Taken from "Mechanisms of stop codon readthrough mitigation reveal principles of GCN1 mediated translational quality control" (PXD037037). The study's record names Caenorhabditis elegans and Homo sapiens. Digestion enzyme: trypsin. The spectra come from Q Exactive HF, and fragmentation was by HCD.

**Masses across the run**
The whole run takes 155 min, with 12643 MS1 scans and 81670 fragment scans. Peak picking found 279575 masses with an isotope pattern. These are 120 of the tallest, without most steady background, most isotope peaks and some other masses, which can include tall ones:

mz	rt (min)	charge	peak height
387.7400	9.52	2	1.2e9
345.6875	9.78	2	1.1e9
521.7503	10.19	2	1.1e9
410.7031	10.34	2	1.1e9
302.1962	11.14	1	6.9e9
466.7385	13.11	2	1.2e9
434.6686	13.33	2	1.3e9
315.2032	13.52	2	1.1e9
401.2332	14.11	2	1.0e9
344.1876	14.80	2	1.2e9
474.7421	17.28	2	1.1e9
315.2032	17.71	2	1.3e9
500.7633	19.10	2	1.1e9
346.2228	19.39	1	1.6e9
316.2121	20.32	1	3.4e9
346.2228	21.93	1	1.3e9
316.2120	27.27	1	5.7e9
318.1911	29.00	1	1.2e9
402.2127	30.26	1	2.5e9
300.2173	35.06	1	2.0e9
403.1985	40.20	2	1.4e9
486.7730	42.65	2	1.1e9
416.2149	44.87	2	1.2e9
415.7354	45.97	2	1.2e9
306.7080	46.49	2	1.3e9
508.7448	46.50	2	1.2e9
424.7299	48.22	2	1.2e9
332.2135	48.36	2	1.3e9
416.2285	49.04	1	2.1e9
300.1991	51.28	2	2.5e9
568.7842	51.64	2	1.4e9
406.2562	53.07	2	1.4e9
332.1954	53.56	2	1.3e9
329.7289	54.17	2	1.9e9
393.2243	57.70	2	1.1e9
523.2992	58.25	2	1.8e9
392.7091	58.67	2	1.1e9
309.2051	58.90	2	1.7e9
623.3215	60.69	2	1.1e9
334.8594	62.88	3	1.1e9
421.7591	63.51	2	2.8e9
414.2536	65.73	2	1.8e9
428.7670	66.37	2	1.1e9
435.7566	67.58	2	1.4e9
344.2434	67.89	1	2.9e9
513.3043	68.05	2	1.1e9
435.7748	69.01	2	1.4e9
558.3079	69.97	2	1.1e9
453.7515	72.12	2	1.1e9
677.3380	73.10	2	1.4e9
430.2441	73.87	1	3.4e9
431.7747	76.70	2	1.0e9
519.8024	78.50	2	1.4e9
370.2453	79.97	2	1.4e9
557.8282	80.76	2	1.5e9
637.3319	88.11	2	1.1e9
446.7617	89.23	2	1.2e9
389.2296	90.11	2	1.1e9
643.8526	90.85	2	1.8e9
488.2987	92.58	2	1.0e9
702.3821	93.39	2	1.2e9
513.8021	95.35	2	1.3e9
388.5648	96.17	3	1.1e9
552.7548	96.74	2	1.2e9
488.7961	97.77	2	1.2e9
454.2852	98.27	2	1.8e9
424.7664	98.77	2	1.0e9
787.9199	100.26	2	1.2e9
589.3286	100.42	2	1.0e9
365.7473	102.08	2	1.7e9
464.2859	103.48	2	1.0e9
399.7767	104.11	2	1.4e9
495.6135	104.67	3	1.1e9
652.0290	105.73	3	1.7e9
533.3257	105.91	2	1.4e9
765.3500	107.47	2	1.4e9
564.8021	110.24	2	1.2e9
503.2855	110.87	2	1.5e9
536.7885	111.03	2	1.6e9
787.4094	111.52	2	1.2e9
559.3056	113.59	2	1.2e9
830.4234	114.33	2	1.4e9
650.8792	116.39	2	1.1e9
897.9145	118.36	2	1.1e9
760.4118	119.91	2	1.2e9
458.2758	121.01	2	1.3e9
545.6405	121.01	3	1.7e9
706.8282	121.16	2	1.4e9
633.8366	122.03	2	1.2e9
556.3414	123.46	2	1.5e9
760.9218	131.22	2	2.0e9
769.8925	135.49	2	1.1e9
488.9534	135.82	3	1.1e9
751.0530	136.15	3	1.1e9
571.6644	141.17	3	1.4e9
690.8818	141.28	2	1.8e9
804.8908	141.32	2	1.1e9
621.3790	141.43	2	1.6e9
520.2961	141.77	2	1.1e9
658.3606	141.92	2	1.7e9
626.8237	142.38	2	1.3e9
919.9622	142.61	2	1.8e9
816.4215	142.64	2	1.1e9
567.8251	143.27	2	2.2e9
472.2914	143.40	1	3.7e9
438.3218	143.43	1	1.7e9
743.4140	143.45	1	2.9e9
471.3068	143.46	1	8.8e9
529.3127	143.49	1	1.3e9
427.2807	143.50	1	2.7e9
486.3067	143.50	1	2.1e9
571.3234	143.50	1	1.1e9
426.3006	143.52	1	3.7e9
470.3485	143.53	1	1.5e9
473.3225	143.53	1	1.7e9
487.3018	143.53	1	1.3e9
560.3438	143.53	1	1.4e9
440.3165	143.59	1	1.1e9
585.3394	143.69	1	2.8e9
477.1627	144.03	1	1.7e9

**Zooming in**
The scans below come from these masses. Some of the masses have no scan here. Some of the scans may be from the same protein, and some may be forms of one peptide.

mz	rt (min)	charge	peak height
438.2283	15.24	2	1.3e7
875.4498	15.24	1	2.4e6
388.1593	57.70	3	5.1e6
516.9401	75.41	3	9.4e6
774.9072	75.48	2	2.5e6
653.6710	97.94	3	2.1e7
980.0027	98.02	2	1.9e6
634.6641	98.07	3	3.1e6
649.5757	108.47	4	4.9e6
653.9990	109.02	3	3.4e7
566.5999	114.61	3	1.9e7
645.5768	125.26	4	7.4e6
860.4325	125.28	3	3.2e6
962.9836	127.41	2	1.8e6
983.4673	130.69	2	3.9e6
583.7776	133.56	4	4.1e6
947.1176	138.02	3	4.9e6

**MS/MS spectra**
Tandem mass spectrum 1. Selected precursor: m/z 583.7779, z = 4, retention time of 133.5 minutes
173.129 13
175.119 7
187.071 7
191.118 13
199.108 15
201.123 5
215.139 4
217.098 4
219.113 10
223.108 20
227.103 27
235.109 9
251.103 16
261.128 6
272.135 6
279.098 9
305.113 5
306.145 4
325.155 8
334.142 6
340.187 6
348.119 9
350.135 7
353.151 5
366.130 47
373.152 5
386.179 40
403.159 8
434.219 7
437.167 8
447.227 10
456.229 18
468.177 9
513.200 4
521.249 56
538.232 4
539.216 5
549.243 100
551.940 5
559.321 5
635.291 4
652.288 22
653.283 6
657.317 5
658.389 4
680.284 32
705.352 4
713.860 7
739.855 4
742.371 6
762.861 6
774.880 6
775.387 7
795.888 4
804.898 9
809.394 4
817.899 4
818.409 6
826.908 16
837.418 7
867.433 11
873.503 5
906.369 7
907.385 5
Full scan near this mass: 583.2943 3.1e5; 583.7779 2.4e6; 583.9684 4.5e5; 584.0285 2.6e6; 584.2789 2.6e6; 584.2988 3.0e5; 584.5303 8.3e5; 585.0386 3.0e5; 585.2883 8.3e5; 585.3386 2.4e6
Ions assigned:
272.135 b2
340.187 PEI internal
386.179 b3
521.249 a4
549.243 b4
652.288 a5
657.317 y12++
680.284 b5
705.352 y13-NH3++
713.860 y13++
817.899 y15-H2O++
826.908 y15++
873.503 y8
906.369 b7
Matches:
#1 RDNYMPEISTVDPSQLTSIK with a calcium ion in place of two protons (+37.947 Da); the site is not settled (0.40)
#2 something else (0.60)
From: Small ribosomal subunit protein eS17 (rps-17, O01692), if the peptide is right

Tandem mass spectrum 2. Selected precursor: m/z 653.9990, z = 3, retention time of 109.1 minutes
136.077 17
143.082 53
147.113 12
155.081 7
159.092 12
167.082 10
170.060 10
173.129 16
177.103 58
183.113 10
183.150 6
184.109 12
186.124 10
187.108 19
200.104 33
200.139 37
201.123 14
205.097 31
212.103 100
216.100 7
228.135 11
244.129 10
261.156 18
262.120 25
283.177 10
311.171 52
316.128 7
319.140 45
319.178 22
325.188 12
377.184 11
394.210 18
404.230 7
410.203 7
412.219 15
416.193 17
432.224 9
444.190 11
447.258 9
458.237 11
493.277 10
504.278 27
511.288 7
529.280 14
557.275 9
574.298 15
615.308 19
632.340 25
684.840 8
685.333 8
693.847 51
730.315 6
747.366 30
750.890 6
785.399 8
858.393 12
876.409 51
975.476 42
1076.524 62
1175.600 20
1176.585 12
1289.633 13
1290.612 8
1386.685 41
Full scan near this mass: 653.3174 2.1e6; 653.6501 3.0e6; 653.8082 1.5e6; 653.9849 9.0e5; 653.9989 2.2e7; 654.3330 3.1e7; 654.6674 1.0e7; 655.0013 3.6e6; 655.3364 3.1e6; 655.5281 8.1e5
Ions assigned:
143.082 b2
147.113 y1
173.129 VT-CO internal
177.103 GF-CO internal
183.113 VT-H2O internal
184.109 PN-CO internal
200.104 b3
200.139 NL-CO internal
201.123 VT internal
205.097 GF internal
212.103 PN internal
228.135 NL internal
244.129 y2-NH3
261.156 y2
262.120 FN internal
311.171 PNV internal
319.140 GFN internal
325.188 NLP internal
412.219 PNVT internal
432.224 GFNL internal
444.190 b5-NH3
447.258 y3
504.278 y4
511.288 PNVTV internal
557.275 b6-NH3
574.298 b6
615.308 y5-NH3
632.340 y5
684.840 y12-H2O++
685.333 y12-NH3++
693.847 y12++
747.366 y6
785.399 b8
858.393 y7-H2O
876.409 y7
975.476 y8
1076.524 y9
1175.600 y10
1289.633 y11
1386.685 y12
Matches:
#1 AAGFNLPNVTVEDQGK(cm)NK (0.75)
#2 something else (0.25)
From: Small ribosomal subunit protein eS17 (rps-17, O01692), if the peptide is right

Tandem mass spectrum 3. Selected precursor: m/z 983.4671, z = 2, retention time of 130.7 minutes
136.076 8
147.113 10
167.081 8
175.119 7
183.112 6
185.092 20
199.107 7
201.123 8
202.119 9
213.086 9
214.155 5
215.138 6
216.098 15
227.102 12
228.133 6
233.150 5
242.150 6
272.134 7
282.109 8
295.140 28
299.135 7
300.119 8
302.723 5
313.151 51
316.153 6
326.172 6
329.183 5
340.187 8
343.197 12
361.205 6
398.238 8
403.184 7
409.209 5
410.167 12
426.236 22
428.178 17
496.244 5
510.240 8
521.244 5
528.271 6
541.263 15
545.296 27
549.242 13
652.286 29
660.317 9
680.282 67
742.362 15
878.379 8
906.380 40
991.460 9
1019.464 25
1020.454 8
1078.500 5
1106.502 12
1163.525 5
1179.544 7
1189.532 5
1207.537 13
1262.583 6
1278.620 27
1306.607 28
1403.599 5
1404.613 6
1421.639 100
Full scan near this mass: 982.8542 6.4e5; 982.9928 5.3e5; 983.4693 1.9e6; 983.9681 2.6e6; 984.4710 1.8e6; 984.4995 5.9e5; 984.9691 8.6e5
Ions assigned:
136.076 imm Y
167.081 PS-H2O internal
183.112 IS-H2O internal
185.092 PS internal
199.107 PE-CO internal
201.123 IS internal
213.086 DP internal
214.155 QL-CO internal
215.138 y2-H2O
216.098 SQ internal
227.102 PE internal
233.150 y2
242.150 QL internal
272.134 b2
282.109 DPS-H2O internal
295.140 PSQ-H2O internal
300.119 DPS internal
313.151 PSQ internal
316.153 TVD internal
329.183 SQL internal
340.187 PEI internal
343.197 y3-H2O
361.205 y3
403.184 STVD internal
426.236 PSQL internal
428.178 DPSQ internal
510.240 b8++
521.244 a4
528.271 y5-NH3
545.296 y5
549.242 b4
652.286 a5
660.317 y6
680.282 b5
742.362 y7-NH3
878.379 a7
906.380 b7
991.460 a8
1019.464 b8
1078.500 a9
1106.502 b9
1179.544 a10
1189.532 b10-H2O
1207.537 b10
1278.620 a11
1306.607 b11
1403.599 b12-H2O
1404.613 b12-NH3
1421.639 b12
Matches:
#1 RDNYMPEISTVDPSQLT (0.99)
From: Small ribosomal subunit protein eS17 (rps-17, O01692)

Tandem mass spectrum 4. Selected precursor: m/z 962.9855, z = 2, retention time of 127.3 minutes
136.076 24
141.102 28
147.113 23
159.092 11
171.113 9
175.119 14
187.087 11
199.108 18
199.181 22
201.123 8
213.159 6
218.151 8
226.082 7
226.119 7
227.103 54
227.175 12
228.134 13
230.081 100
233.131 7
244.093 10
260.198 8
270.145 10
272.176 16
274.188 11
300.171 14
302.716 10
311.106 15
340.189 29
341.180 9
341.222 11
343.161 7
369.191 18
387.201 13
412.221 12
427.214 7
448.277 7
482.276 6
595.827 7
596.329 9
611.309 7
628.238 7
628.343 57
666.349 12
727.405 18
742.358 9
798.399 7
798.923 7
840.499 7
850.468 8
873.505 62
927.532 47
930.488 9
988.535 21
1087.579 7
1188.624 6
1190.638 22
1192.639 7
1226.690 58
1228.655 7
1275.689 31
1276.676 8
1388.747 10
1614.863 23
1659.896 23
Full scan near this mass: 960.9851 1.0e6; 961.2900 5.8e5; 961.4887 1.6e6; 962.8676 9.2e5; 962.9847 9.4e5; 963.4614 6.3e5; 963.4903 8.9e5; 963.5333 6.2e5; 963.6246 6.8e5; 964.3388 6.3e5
Ions assigned:
136.076 imm Y
147.113 y1
260.198 y2
311.106 b2
340.189 PEI internal
448.277 y4
798.923 y15-H2O++
873.505 y8
988.535 y9
1275.689 y12
1388.747 y13
1614.863 y15
Matches:
#1 YM(ox)PEISTVDPSQLTSIK (0.99)
From: Small ribosomal subunit protein eS17 (rps-17, O01692)

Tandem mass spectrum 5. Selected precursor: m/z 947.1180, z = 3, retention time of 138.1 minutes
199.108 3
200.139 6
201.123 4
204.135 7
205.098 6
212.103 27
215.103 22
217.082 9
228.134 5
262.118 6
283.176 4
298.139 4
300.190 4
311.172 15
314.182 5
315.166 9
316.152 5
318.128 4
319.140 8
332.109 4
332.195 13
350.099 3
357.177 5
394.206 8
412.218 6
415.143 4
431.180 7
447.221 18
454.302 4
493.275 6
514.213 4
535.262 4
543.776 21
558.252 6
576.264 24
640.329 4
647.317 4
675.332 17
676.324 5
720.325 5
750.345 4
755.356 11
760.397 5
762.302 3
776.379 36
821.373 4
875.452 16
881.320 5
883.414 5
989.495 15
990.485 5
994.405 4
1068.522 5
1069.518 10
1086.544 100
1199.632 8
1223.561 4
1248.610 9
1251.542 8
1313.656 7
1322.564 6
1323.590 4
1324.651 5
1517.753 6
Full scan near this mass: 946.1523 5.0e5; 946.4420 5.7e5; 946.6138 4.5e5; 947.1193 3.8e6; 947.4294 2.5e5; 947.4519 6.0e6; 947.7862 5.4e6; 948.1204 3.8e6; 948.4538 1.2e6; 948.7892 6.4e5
Ions assigned:
200.139 NL-CO internal
201.123 VT internal
204.135 y2
205.098 GF internal
212.103 PN internal
215.103 b2
217.082 DT internal
228.134 NL internal
262.118 FN internal
298.139 b3-H2O
300.190 LK(cm) internal
311.172 PNV internal
314.182 y3-H2O
315.166 y3-NH3
316.152 b3
318.128 TDT internal
319.140 GFN internal
332.109 DTD internal
332.195 y3
350.099 SDM(ox) internal
412.218 PNVT internal
431.180 b4
447.221 y4
514.213 b5-H2O
535.262 y10-NH3++
543.776 y10++
558.252 y5-H2O
576.264 y5
640.329 PNVTVE internal
675.332 y6
776.379 y7
875.452 y8
881.320 b8
989.495 y9
994.405 b9
1068.522 y10-H2O
1069.518 y10-NH3
1086.544 y10
1199.632 y11
1251.542 b11
1517.753 y14
Matches:
#1 VDTDTSDM(ox)LK(cm)AAGFNLPNVTVEDQGK (0.70)
#2 something else (0.30)
From: Small ribosomal subunit protein eS17 (rps-17, O01692), if the peptide is right

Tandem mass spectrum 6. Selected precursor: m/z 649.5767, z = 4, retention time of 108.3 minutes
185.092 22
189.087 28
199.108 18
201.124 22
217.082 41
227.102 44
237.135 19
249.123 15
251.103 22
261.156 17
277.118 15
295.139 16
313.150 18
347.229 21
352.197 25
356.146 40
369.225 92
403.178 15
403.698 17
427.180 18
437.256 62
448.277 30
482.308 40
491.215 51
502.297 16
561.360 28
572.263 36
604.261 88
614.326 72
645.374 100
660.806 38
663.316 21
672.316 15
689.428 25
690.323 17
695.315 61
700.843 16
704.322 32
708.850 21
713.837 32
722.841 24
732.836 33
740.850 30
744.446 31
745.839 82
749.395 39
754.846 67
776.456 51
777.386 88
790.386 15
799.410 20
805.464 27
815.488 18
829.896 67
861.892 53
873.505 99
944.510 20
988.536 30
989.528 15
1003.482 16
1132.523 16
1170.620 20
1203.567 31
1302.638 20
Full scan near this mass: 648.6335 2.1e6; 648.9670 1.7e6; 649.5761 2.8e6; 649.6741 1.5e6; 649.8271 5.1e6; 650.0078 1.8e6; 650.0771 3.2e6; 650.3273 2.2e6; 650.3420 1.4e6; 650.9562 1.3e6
Against scan 4, this peptide measures about 670.32 Da heavier. Shared peaks include that scan's y4, y8 and y9.
Ions assigned:
295.139 PSQ-H2O internal
313.150 PSQ internal
347.229 y3
403.178 b9+++
437.256 y8++
448.277 y4
491.215 b7++
561.360 y5
604.261 b9++
660.806 b10++
689.428 y6
695.315 b11-H2O++
704.322 b11++
745.839 b12-H2O++
754.846 b12++
776.456 y7
861.892 b14++
873.505 y8
988.536 y9
Matches:
#1 ERRDNYM(ox)PEISTVDPSQLTSIK (0.99)
From: Small ribosomal subunit protein eS17 (rps-17, O01692)

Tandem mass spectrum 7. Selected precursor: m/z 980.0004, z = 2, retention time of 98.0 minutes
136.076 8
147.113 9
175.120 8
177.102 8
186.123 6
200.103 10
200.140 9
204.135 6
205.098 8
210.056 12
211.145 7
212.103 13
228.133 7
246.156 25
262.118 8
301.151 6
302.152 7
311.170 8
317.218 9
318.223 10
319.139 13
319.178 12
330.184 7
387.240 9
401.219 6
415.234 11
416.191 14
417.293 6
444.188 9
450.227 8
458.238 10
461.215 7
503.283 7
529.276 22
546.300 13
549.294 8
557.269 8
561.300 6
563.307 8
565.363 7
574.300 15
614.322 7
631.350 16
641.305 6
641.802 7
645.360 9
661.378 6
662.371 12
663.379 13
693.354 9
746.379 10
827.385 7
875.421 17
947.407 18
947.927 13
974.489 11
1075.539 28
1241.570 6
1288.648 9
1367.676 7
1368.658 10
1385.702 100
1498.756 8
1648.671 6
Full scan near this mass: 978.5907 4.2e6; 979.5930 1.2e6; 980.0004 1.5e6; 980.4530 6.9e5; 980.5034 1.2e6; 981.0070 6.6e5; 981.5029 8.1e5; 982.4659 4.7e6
Ions assigned:
177.102 GF-CO internal
186.123 y1-H2O
200.103 b3
200.140 NL-CO internal
204.135 y1
205.098 GF internal
211.145 LP internal
212.103 PN internal
228.133 NL internal
262.118 FN internal
301.151 y2-NH3
311.170 PNV internal
319.139 GFN internal
444.188 b5-NH3
461.215 b5
546.300 a6
557.269 b6-NH3
574.300 b6
614.322 y5-NH3
631.350 y5
693.354 y12++
746.379 y6
875.421 y7
974.489 y8
1075.539 y9
1288.648 y11
1385.702 y12
Matches:
#1 AAGFNLPNVTVEDQGKNK(cam) (0.60)
#2 AAGFNLPNVTVEDQGK(cam)NK (0.15)
#3 something else (0.25)
Localization is not certain.
From: Small ribosomal subunit protein eS17 (rps-17, O01692), if the peptide is right

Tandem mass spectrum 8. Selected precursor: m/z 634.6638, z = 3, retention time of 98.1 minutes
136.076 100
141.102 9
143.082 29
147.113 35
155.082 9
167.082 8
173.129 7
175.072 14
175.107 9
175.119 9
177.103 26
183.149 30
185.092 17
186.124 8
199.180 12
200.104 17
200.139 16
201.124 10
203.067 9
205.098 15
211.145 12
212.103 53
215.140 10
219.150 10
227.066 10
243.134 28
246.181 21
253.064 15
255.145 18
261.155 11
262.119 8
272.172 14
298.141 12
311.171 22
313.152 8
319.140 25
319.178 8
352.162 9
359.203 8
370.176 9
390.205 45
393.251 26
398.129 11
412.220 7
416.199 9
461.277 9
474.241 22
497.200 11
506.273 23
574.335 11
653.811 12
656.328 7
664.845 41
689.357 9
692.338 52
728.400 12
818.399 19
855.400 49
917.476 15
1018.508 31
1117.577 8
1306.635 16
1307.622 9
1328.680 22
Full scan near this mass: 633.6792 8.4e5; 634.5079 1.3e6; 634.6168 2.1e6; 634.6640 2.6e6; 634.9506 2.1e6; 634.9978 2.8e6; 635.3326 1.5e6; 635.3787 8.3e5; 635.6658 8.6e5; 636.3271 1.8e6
Ions assigned:
143.082 b2
147.113 y1
200.104 b3
261.155 y2
311.171 PNV internal
319.140 GFN internal
412.220 PNVT internal
574.335 y5
656.328 y12-NH3++
664.845 y12++
689.357 y6
818.399 y7
917.476 y8
1018.508 y9
1117.577 y10
1328.680 y12
Matches:
#1 AAGFNLPNVTVEDQGKNK (0.99)
From: Small ribosomal subunit protein eS17 (rps-17, O01692)

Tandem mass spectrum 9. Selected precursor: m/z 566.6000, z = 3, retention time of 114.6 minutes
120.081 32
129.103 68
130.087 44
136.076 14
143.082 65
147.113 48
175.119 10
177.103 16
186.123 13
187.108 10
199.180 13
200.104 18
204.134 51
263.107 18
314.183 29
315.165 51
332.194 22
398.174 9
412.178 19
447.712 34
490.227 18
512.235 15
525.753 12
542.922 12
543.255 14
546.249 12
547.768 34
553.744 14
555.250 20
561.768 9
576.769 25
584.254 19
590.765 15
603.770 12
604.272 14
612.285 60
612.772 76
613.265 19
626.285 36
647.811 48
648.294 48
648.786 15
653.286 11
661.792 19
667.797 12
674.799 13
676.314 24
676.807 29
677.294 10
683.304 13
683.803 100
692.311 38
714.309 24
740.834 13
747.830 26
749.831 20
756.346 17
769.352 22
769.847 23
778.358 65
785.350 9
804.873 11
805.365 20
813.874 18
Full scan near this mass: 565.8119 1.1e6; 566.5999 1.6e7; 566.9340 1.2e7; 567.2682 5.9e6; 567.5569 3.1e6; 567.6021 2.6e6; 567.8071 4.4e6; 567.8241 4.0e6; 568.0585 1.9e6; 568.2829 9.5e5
Ions assigned:
120.081 imm F
129.103 y1-H2O
130.087 y1-NH3
143.082 b2
147.113 y1
186.123 y2-H2O
187.108 y2-NH3
200.104 b3
204.134 y2
314.183 y3-H2O
315.165 y3-NH3
332.194 y3
542.922 y15+++
543.255 y15+++ isotope
553.744 y10-H2O++
667.797 y12-NH3++
676.314 y12++
740.834 y13-H2O++
769.352 y14-H2O++
769.847 y14-NH3++
778.358 y14++
804.873 y15-H2O++
805.365 y15-NH3++
813.874 y15++
Matches:
#1 AAGFNLPNVTVEDQGK + a calcium ion in place of two protons (+37.947 Da) (site open) (0.40)
#2 something else (0.60)
From: Small ribosomal subunit protein eS17 (rps-17, O01692), if the peptide is right

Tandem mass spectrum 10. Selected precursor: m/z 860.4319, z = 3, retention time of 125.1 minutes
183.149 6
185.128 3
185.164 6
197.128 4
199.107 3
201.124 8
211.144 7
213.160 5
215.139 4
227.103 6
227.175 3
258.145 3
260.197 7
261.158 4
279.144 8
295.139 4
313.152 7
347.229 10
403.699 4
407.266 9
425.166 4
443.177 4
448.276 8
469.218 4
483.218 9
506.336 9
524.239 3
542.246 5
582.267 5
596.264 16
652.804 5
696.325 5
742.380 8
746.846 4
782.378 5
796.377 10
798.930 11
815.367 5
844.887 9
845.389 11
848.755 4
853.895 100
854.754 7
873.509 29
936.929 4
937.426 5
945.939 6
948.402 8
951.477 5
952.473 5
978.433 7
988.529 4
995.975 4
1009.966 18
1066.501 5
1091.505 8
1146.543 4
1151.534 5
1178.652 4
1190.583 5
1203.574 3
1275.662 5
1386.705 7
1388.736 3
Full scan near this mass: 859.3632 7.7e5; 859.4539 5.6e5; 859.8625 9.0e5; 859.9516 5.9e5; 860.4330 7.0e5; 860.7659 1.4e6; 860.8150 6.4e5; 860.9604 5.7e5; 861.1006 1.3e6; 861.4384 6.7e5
Compared with scan 6, the neutral mass is about 16.00 Da lighter. The peaks in common include that scan's y3, y4, y8 and y9. Shifted by that mass, divided by the ion's charge: that scan's b7++ to 483.218, b9++ to 596.264, b10++ to 652.804, b11++ to 696.325, b12++ to 746.846.
Ions assigned:
197.128 LT-H2O internal
199.107 PE-CO internal
201.124 IS internal
215.139 LT internal
227.103 PE internal
260.197 y2
279.144 b4++
295.139 PSQ-H2O internal
313.152 PSQ internal
347.229 y3
448.276 y4
483.218 b7++
596.264 b9++
652.804 b10++
696.325 b11++
746.846 b12++
796.377 b13++
798.930 y15-H2O++
844.887 b14-H2O++
845.389 b14-NH3++
853.895 b14++
854.754 parent-NH3+++
873.509 y8
936.929 b16-H2O++
937.426 b16-NH3++
945.939 b16++
948.402 b7-NH3
988.529 y9
1009.966 b17++
1066.501 b18++
1151.534 b20-H2O++
1275.662 y12
Matches:
#1 ERRDNYMPEISTVDPSQLTSIK (0.99)
From: Small ribosomal subunit protein eS17 (rps-17, O01692)

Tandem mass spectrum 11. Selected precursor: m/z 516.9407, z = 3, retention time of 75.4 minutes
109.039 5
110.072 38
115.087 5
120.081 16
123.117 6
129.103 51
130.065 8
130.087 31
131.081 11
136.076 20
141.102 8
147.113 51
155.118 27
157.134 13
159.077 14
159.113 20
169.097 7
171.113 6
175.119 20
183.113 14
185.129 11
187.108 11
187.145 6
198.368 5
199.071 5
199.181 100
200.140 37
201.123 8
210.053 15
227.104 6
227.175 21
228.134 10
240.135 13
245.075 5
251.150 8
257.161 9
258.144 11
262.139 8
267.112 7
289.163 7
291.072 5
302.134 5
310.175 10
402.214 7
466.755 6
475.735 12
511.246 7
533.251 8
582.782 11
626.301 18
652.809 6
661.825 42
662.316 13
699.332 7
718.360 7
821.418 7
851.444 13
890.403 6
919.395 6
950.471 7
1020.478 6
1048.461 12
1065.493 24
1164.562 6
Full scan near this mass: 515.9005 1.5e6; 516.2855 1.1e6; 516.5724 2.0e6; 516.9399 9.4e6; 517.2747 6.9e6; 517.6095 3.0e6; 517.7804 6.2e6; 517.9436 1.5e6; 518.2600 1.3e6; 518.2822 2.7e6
Ions assigned:
120.081 imm F
129.103 y1-H2O
130.087 y1-NH3
131.081 AS-CO internal
147.113 y1
157.134 IA-CO internal
159.077 AS internal
159.113 SV-CO internal
169.097 SV-H2O internal
185.129 IA internal
187.108 SV internal
199.181 a2
227.175 b2
245.075 DE internal
257.161 y2-H2O
258.144 y2-NH3
302.134 SVD internal
402.214 y6-H2O++
475.735 y7++
533.251 y8++
582.782 y9++
626.301 y10++
652.809 y11-H2O++
661.825 y11++
718.360 y12++
821.418 y6
950.471 y7
1048.461 y8-NH3
1065.493 y8
1164.562 y9
Matches:
#1 LIASVDEFRNEQK (0.99)
From: N-acyl-aliphatic-L-amino acid amidohydrolase (C06A6.4, Q5WRS4)

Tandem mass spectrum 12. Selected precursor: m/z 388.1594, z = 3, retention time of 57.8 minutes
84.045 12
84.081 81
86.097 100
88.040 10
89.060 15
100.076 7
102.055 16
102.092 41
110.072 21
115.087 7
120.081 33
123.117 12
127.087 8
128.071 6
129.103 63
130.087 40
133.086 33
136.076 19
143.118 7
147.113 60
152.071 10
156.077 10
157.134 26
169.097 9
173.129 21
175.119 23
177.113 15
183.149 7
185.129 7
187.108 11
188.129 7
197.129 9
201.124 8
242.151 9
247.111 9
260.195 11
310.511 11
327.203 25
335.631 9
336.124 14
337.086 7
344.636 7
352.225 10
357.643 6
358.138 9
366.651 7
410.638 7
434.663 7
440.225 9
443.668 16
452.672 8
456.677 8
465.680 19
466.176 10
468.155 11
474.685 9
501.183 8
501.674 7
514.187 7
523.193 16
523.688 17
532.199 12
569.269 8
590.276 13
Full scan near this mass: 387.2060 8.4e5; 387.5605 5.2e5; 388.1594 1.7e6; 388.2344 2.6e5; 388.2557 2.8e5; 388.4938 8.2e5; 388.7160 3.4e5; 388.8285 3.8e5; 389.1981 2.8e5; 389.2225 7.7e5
Ions assigned:
84.081 imm K-NH3
86.097 imm L/I
88.040 imm D
129.103 y1-H2O
130.087 y1-NH3
147.113 y1
187.108 a2
260.195 y2
357.643 y6-H2O++
358.138 y6-NH3++
366.651 y6++
465.680 y8-H2O++
466.176 y8-NH3++
474.685 y8++
523.193 y9-H2O++
523.688 y9-NH3++
532.199 y9++
Matches:
#1 VDTDTSDMLK plus a calcium ion in place of two protons (+37.947 Da), site not determined (0.90)
From: Small ribosomal subunit protein eS17 (rps-17, O01692)

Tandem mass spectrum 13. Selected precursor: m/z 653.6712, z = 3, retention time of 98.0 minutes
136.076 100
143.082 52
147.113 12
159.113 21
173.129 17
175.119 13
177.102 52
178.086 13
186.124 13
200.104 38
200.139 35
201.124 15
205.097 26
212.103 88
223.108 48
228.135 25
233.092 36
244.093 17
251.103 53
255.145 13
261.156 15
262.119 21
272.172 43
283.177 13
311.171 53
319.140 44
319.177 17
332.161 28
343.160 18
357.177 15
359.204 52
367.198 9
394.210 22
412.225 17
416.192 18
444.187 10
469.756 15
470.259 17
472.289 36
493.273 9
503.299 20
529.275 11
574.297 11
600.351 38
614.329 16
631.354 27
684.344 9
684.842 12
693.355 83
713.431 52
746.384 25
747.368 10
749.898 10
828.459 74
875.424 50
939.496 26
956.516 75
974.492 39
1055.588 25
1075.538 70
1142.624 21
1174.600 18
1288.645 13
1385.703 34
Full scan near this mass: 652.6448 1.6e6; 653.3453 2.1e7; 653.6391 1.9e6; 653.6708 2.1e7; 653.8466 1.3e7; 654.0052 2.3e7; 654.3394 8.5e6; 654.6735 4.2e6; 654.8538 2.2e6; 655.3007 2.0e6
Against scan 8, this peptide measures about 57.02 Da heavier. Recurring here: scan 8's b2, b3, y1 and y2. Shifted by that mass: scan 8's y5 to 631.354, y6 to 746.384, y7 to 875.424, y8 to 974.492, y9 to 1075.538.
Ions assigned:
143.082 b2
147.113 y1
200.104 b3
261.156 y2
311.171 PNV internal
319.140 GFN internal
444.187 b5-NH3
503.299 y4
574.297 b6
614.329 y5-NH3
631.354 y5
684.344 y12-H2O++
684.842 y12-NH3++
693.355 y12++
746.384 y6
749.898 y13++
875.424 y7
974.492 y8
1075.538 y9
1174.600 y10
1288.645 y11
1385.703 y12
Matches:
#1 AAGFNLPNVTVEDQGK(cam)NK (0.75)
#2 something else (0.25)
From: Small ribosomal subunit protein eS17 (rps-17, O01692), if the peptide is right

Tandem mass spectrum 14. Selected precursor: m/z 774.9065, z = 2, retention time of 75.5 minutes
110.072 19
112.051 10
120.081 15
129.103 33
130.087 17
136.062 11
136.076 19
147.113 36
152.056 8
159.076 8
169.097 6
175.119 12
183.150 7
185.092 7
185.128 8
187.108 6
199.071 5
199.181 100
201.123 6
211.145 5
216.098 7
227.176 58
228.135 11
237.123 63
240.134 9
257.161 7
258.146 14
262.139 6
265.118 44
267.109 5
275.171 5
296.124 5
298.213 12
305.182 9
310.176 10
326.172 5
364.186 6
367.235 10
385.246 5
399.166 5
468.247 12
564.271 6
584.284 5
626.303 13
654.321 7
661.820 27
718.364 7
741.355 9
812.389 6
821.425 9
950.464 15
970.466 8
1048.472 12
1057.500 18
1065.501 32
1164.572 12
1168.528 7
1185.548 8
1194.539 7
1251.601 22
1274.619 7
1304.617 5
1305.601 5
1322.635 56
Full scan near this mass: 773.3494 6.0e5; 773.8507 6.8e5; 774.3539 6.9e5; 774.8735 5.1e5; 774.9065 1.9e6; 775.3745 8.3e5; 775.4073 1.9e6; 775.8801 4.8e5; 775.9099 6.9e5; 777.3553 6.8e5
Same neutral mass as scan 11, at another charge and at about the same time. Shared peaks include scan 11's y1, y6, y7, y8, y9, y10++, y11++ and y12++.
Ions assigned:
120.081 imm F
129.103 y1-H2O
130.087 y1-NH3
147.113 y1
159.076 AS internal
169.097 SV-H2O internal
185.128 IA internal
187.108 SV internal
199.181 a2
227.176 b2
257.161 y2-H2O
258.146 y2-NH3
275.171 y2
298.213 b3
367.235 b4-H2O
385.246 b4
626.303 y10++
661.820 y11++
718.364 y12++
821.425 y6
950.464 y7
1048.472 y8-NH3
1065.501 y8
1164.572 y9
1251.601 y10
1304.617 y11-H2O
1305.601 y11-NH3
1322.635 y11
Matches:
#1 LIASVDEFRNEQK (0.99)
From: N-acyl-aliphatic-L-amino acid amidohydrolase (C06A6.4, Q5WRS4)

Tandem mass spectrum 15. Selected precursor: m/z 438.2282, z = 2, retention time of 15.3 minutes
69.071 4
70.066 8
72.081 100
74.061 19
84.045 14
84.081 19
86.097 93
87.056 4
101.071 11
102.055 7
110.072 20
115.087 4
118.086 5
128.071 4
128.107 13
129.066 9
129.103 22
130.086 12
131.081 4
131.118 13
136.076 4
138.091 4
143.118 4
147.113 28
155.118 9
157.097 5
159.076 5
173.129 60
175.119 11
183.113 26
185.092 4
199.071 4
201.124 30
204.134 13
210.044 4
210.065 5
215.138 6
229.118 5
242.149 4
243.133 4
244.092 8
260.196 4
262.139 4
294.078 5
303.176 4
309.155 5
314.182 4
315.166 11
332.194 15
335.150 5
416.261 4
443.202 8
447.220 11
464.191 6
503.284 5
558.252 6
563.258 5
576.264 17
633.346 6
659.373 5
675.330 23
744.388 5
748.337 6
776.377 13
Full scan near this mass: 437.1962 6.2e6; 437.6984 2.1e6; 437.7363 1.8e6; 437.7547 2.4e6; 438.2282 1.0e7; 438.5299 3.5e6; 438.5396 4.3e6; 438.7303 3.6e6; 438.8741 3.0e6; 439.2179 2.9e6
Ions assigned:
72.081 imm V
74.061 imm T
84.045 imm E-H2O
84.081 imm K-NH3
101.071 imm Q
102.055 imm E
129.103 y1-H2O
130.086 y1-NH3
147.113 y1
173.129 a2
183.113 b2-H2O
201.124 b2
204.134 y2
229.118 VE internal
244.092 DQ internal
314.182 y3-H2O
315.166 y3-NH3
332.194 y3
447.220 y4
558.252 y5-H2O
576.264 y5
675.330 y6
776.377 y7
Matches:
#1 VTVEDQGK (0.99)
From: Small ribosomal subunit protein eS17 (rps-17, O01692)

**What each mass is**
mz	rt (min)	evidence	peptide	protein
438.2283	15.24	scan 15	VTVEDQGK	rps-17
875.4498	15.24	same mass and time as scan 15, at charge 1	VTVEDQGK	rps-17
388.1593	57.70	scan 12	VDTDTSDMLK with a calcium ion in place of two protons (+37.947 Da); the site is not settled	rps-17
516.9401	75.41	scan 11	LIASVDEFRNEQK	C06A6.4
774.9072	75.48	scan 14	LIASVDEFRNEQK	C06A6.4
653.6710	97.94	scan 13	AAGFNLPNVTVEDQGK(cam)NK (uncertain)	rps-17, if the peptide is right
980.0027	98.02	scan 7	AAGFNLPNVTVEDQGKNK(cam) (uncertain)	rps-17, if the peptide is right
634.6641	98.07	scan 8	AAGFNLPNVTVEDQGKNK	rps-17
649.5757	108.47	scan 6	ERRDNYM(ox)PEISTVDPSQLTSIK	rps-17
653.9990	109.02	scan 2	AAGFNLPNVTVEDQGK(cm)NK (uncertain)	rps-17, if the peptide is right
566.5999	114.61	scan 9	AAGFNLPNVTVEDQGK with a calcium ion in place of two protons (+37.947 Da) (unlocalised) (only a guess)	rps-17, if the peptide is right
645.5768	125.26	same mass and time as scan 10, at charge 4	ERRDNYMPEISTVDPSQLTSIK	rps-17
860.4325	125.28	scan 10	ERRDNYMPEISTVDPSQLTSIK	rps-17
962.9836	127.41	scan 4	YM(ox)PEISTVDPSQLTSIK	rps-17
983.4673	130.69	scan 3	RDNYMPEISTVDPSQLT	rps-17
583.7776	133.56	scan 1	RDNYMPEISTVDPSQLTSIK and a calcium ion in place of two protons (+37.947 Da), position not fixed by the fragments (only a guess)	rps-17, if the peptide is right
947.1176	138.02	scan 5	VDTDTSDM(ox)LK(cm)AAGFNLPNVTVEDQGK (uncertain)	rps-17, if the peptide is right

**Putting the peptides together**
- Scans 3, 4, 6, 8, 10, 12 and 15: 6 peptides of Small ribosomal subunit protein eS17 (rps-17, O01692). These scans cover residues 79-128 of its 130 residues. Scans 1, 2, 5, 7, 9 and 13 may belong here too.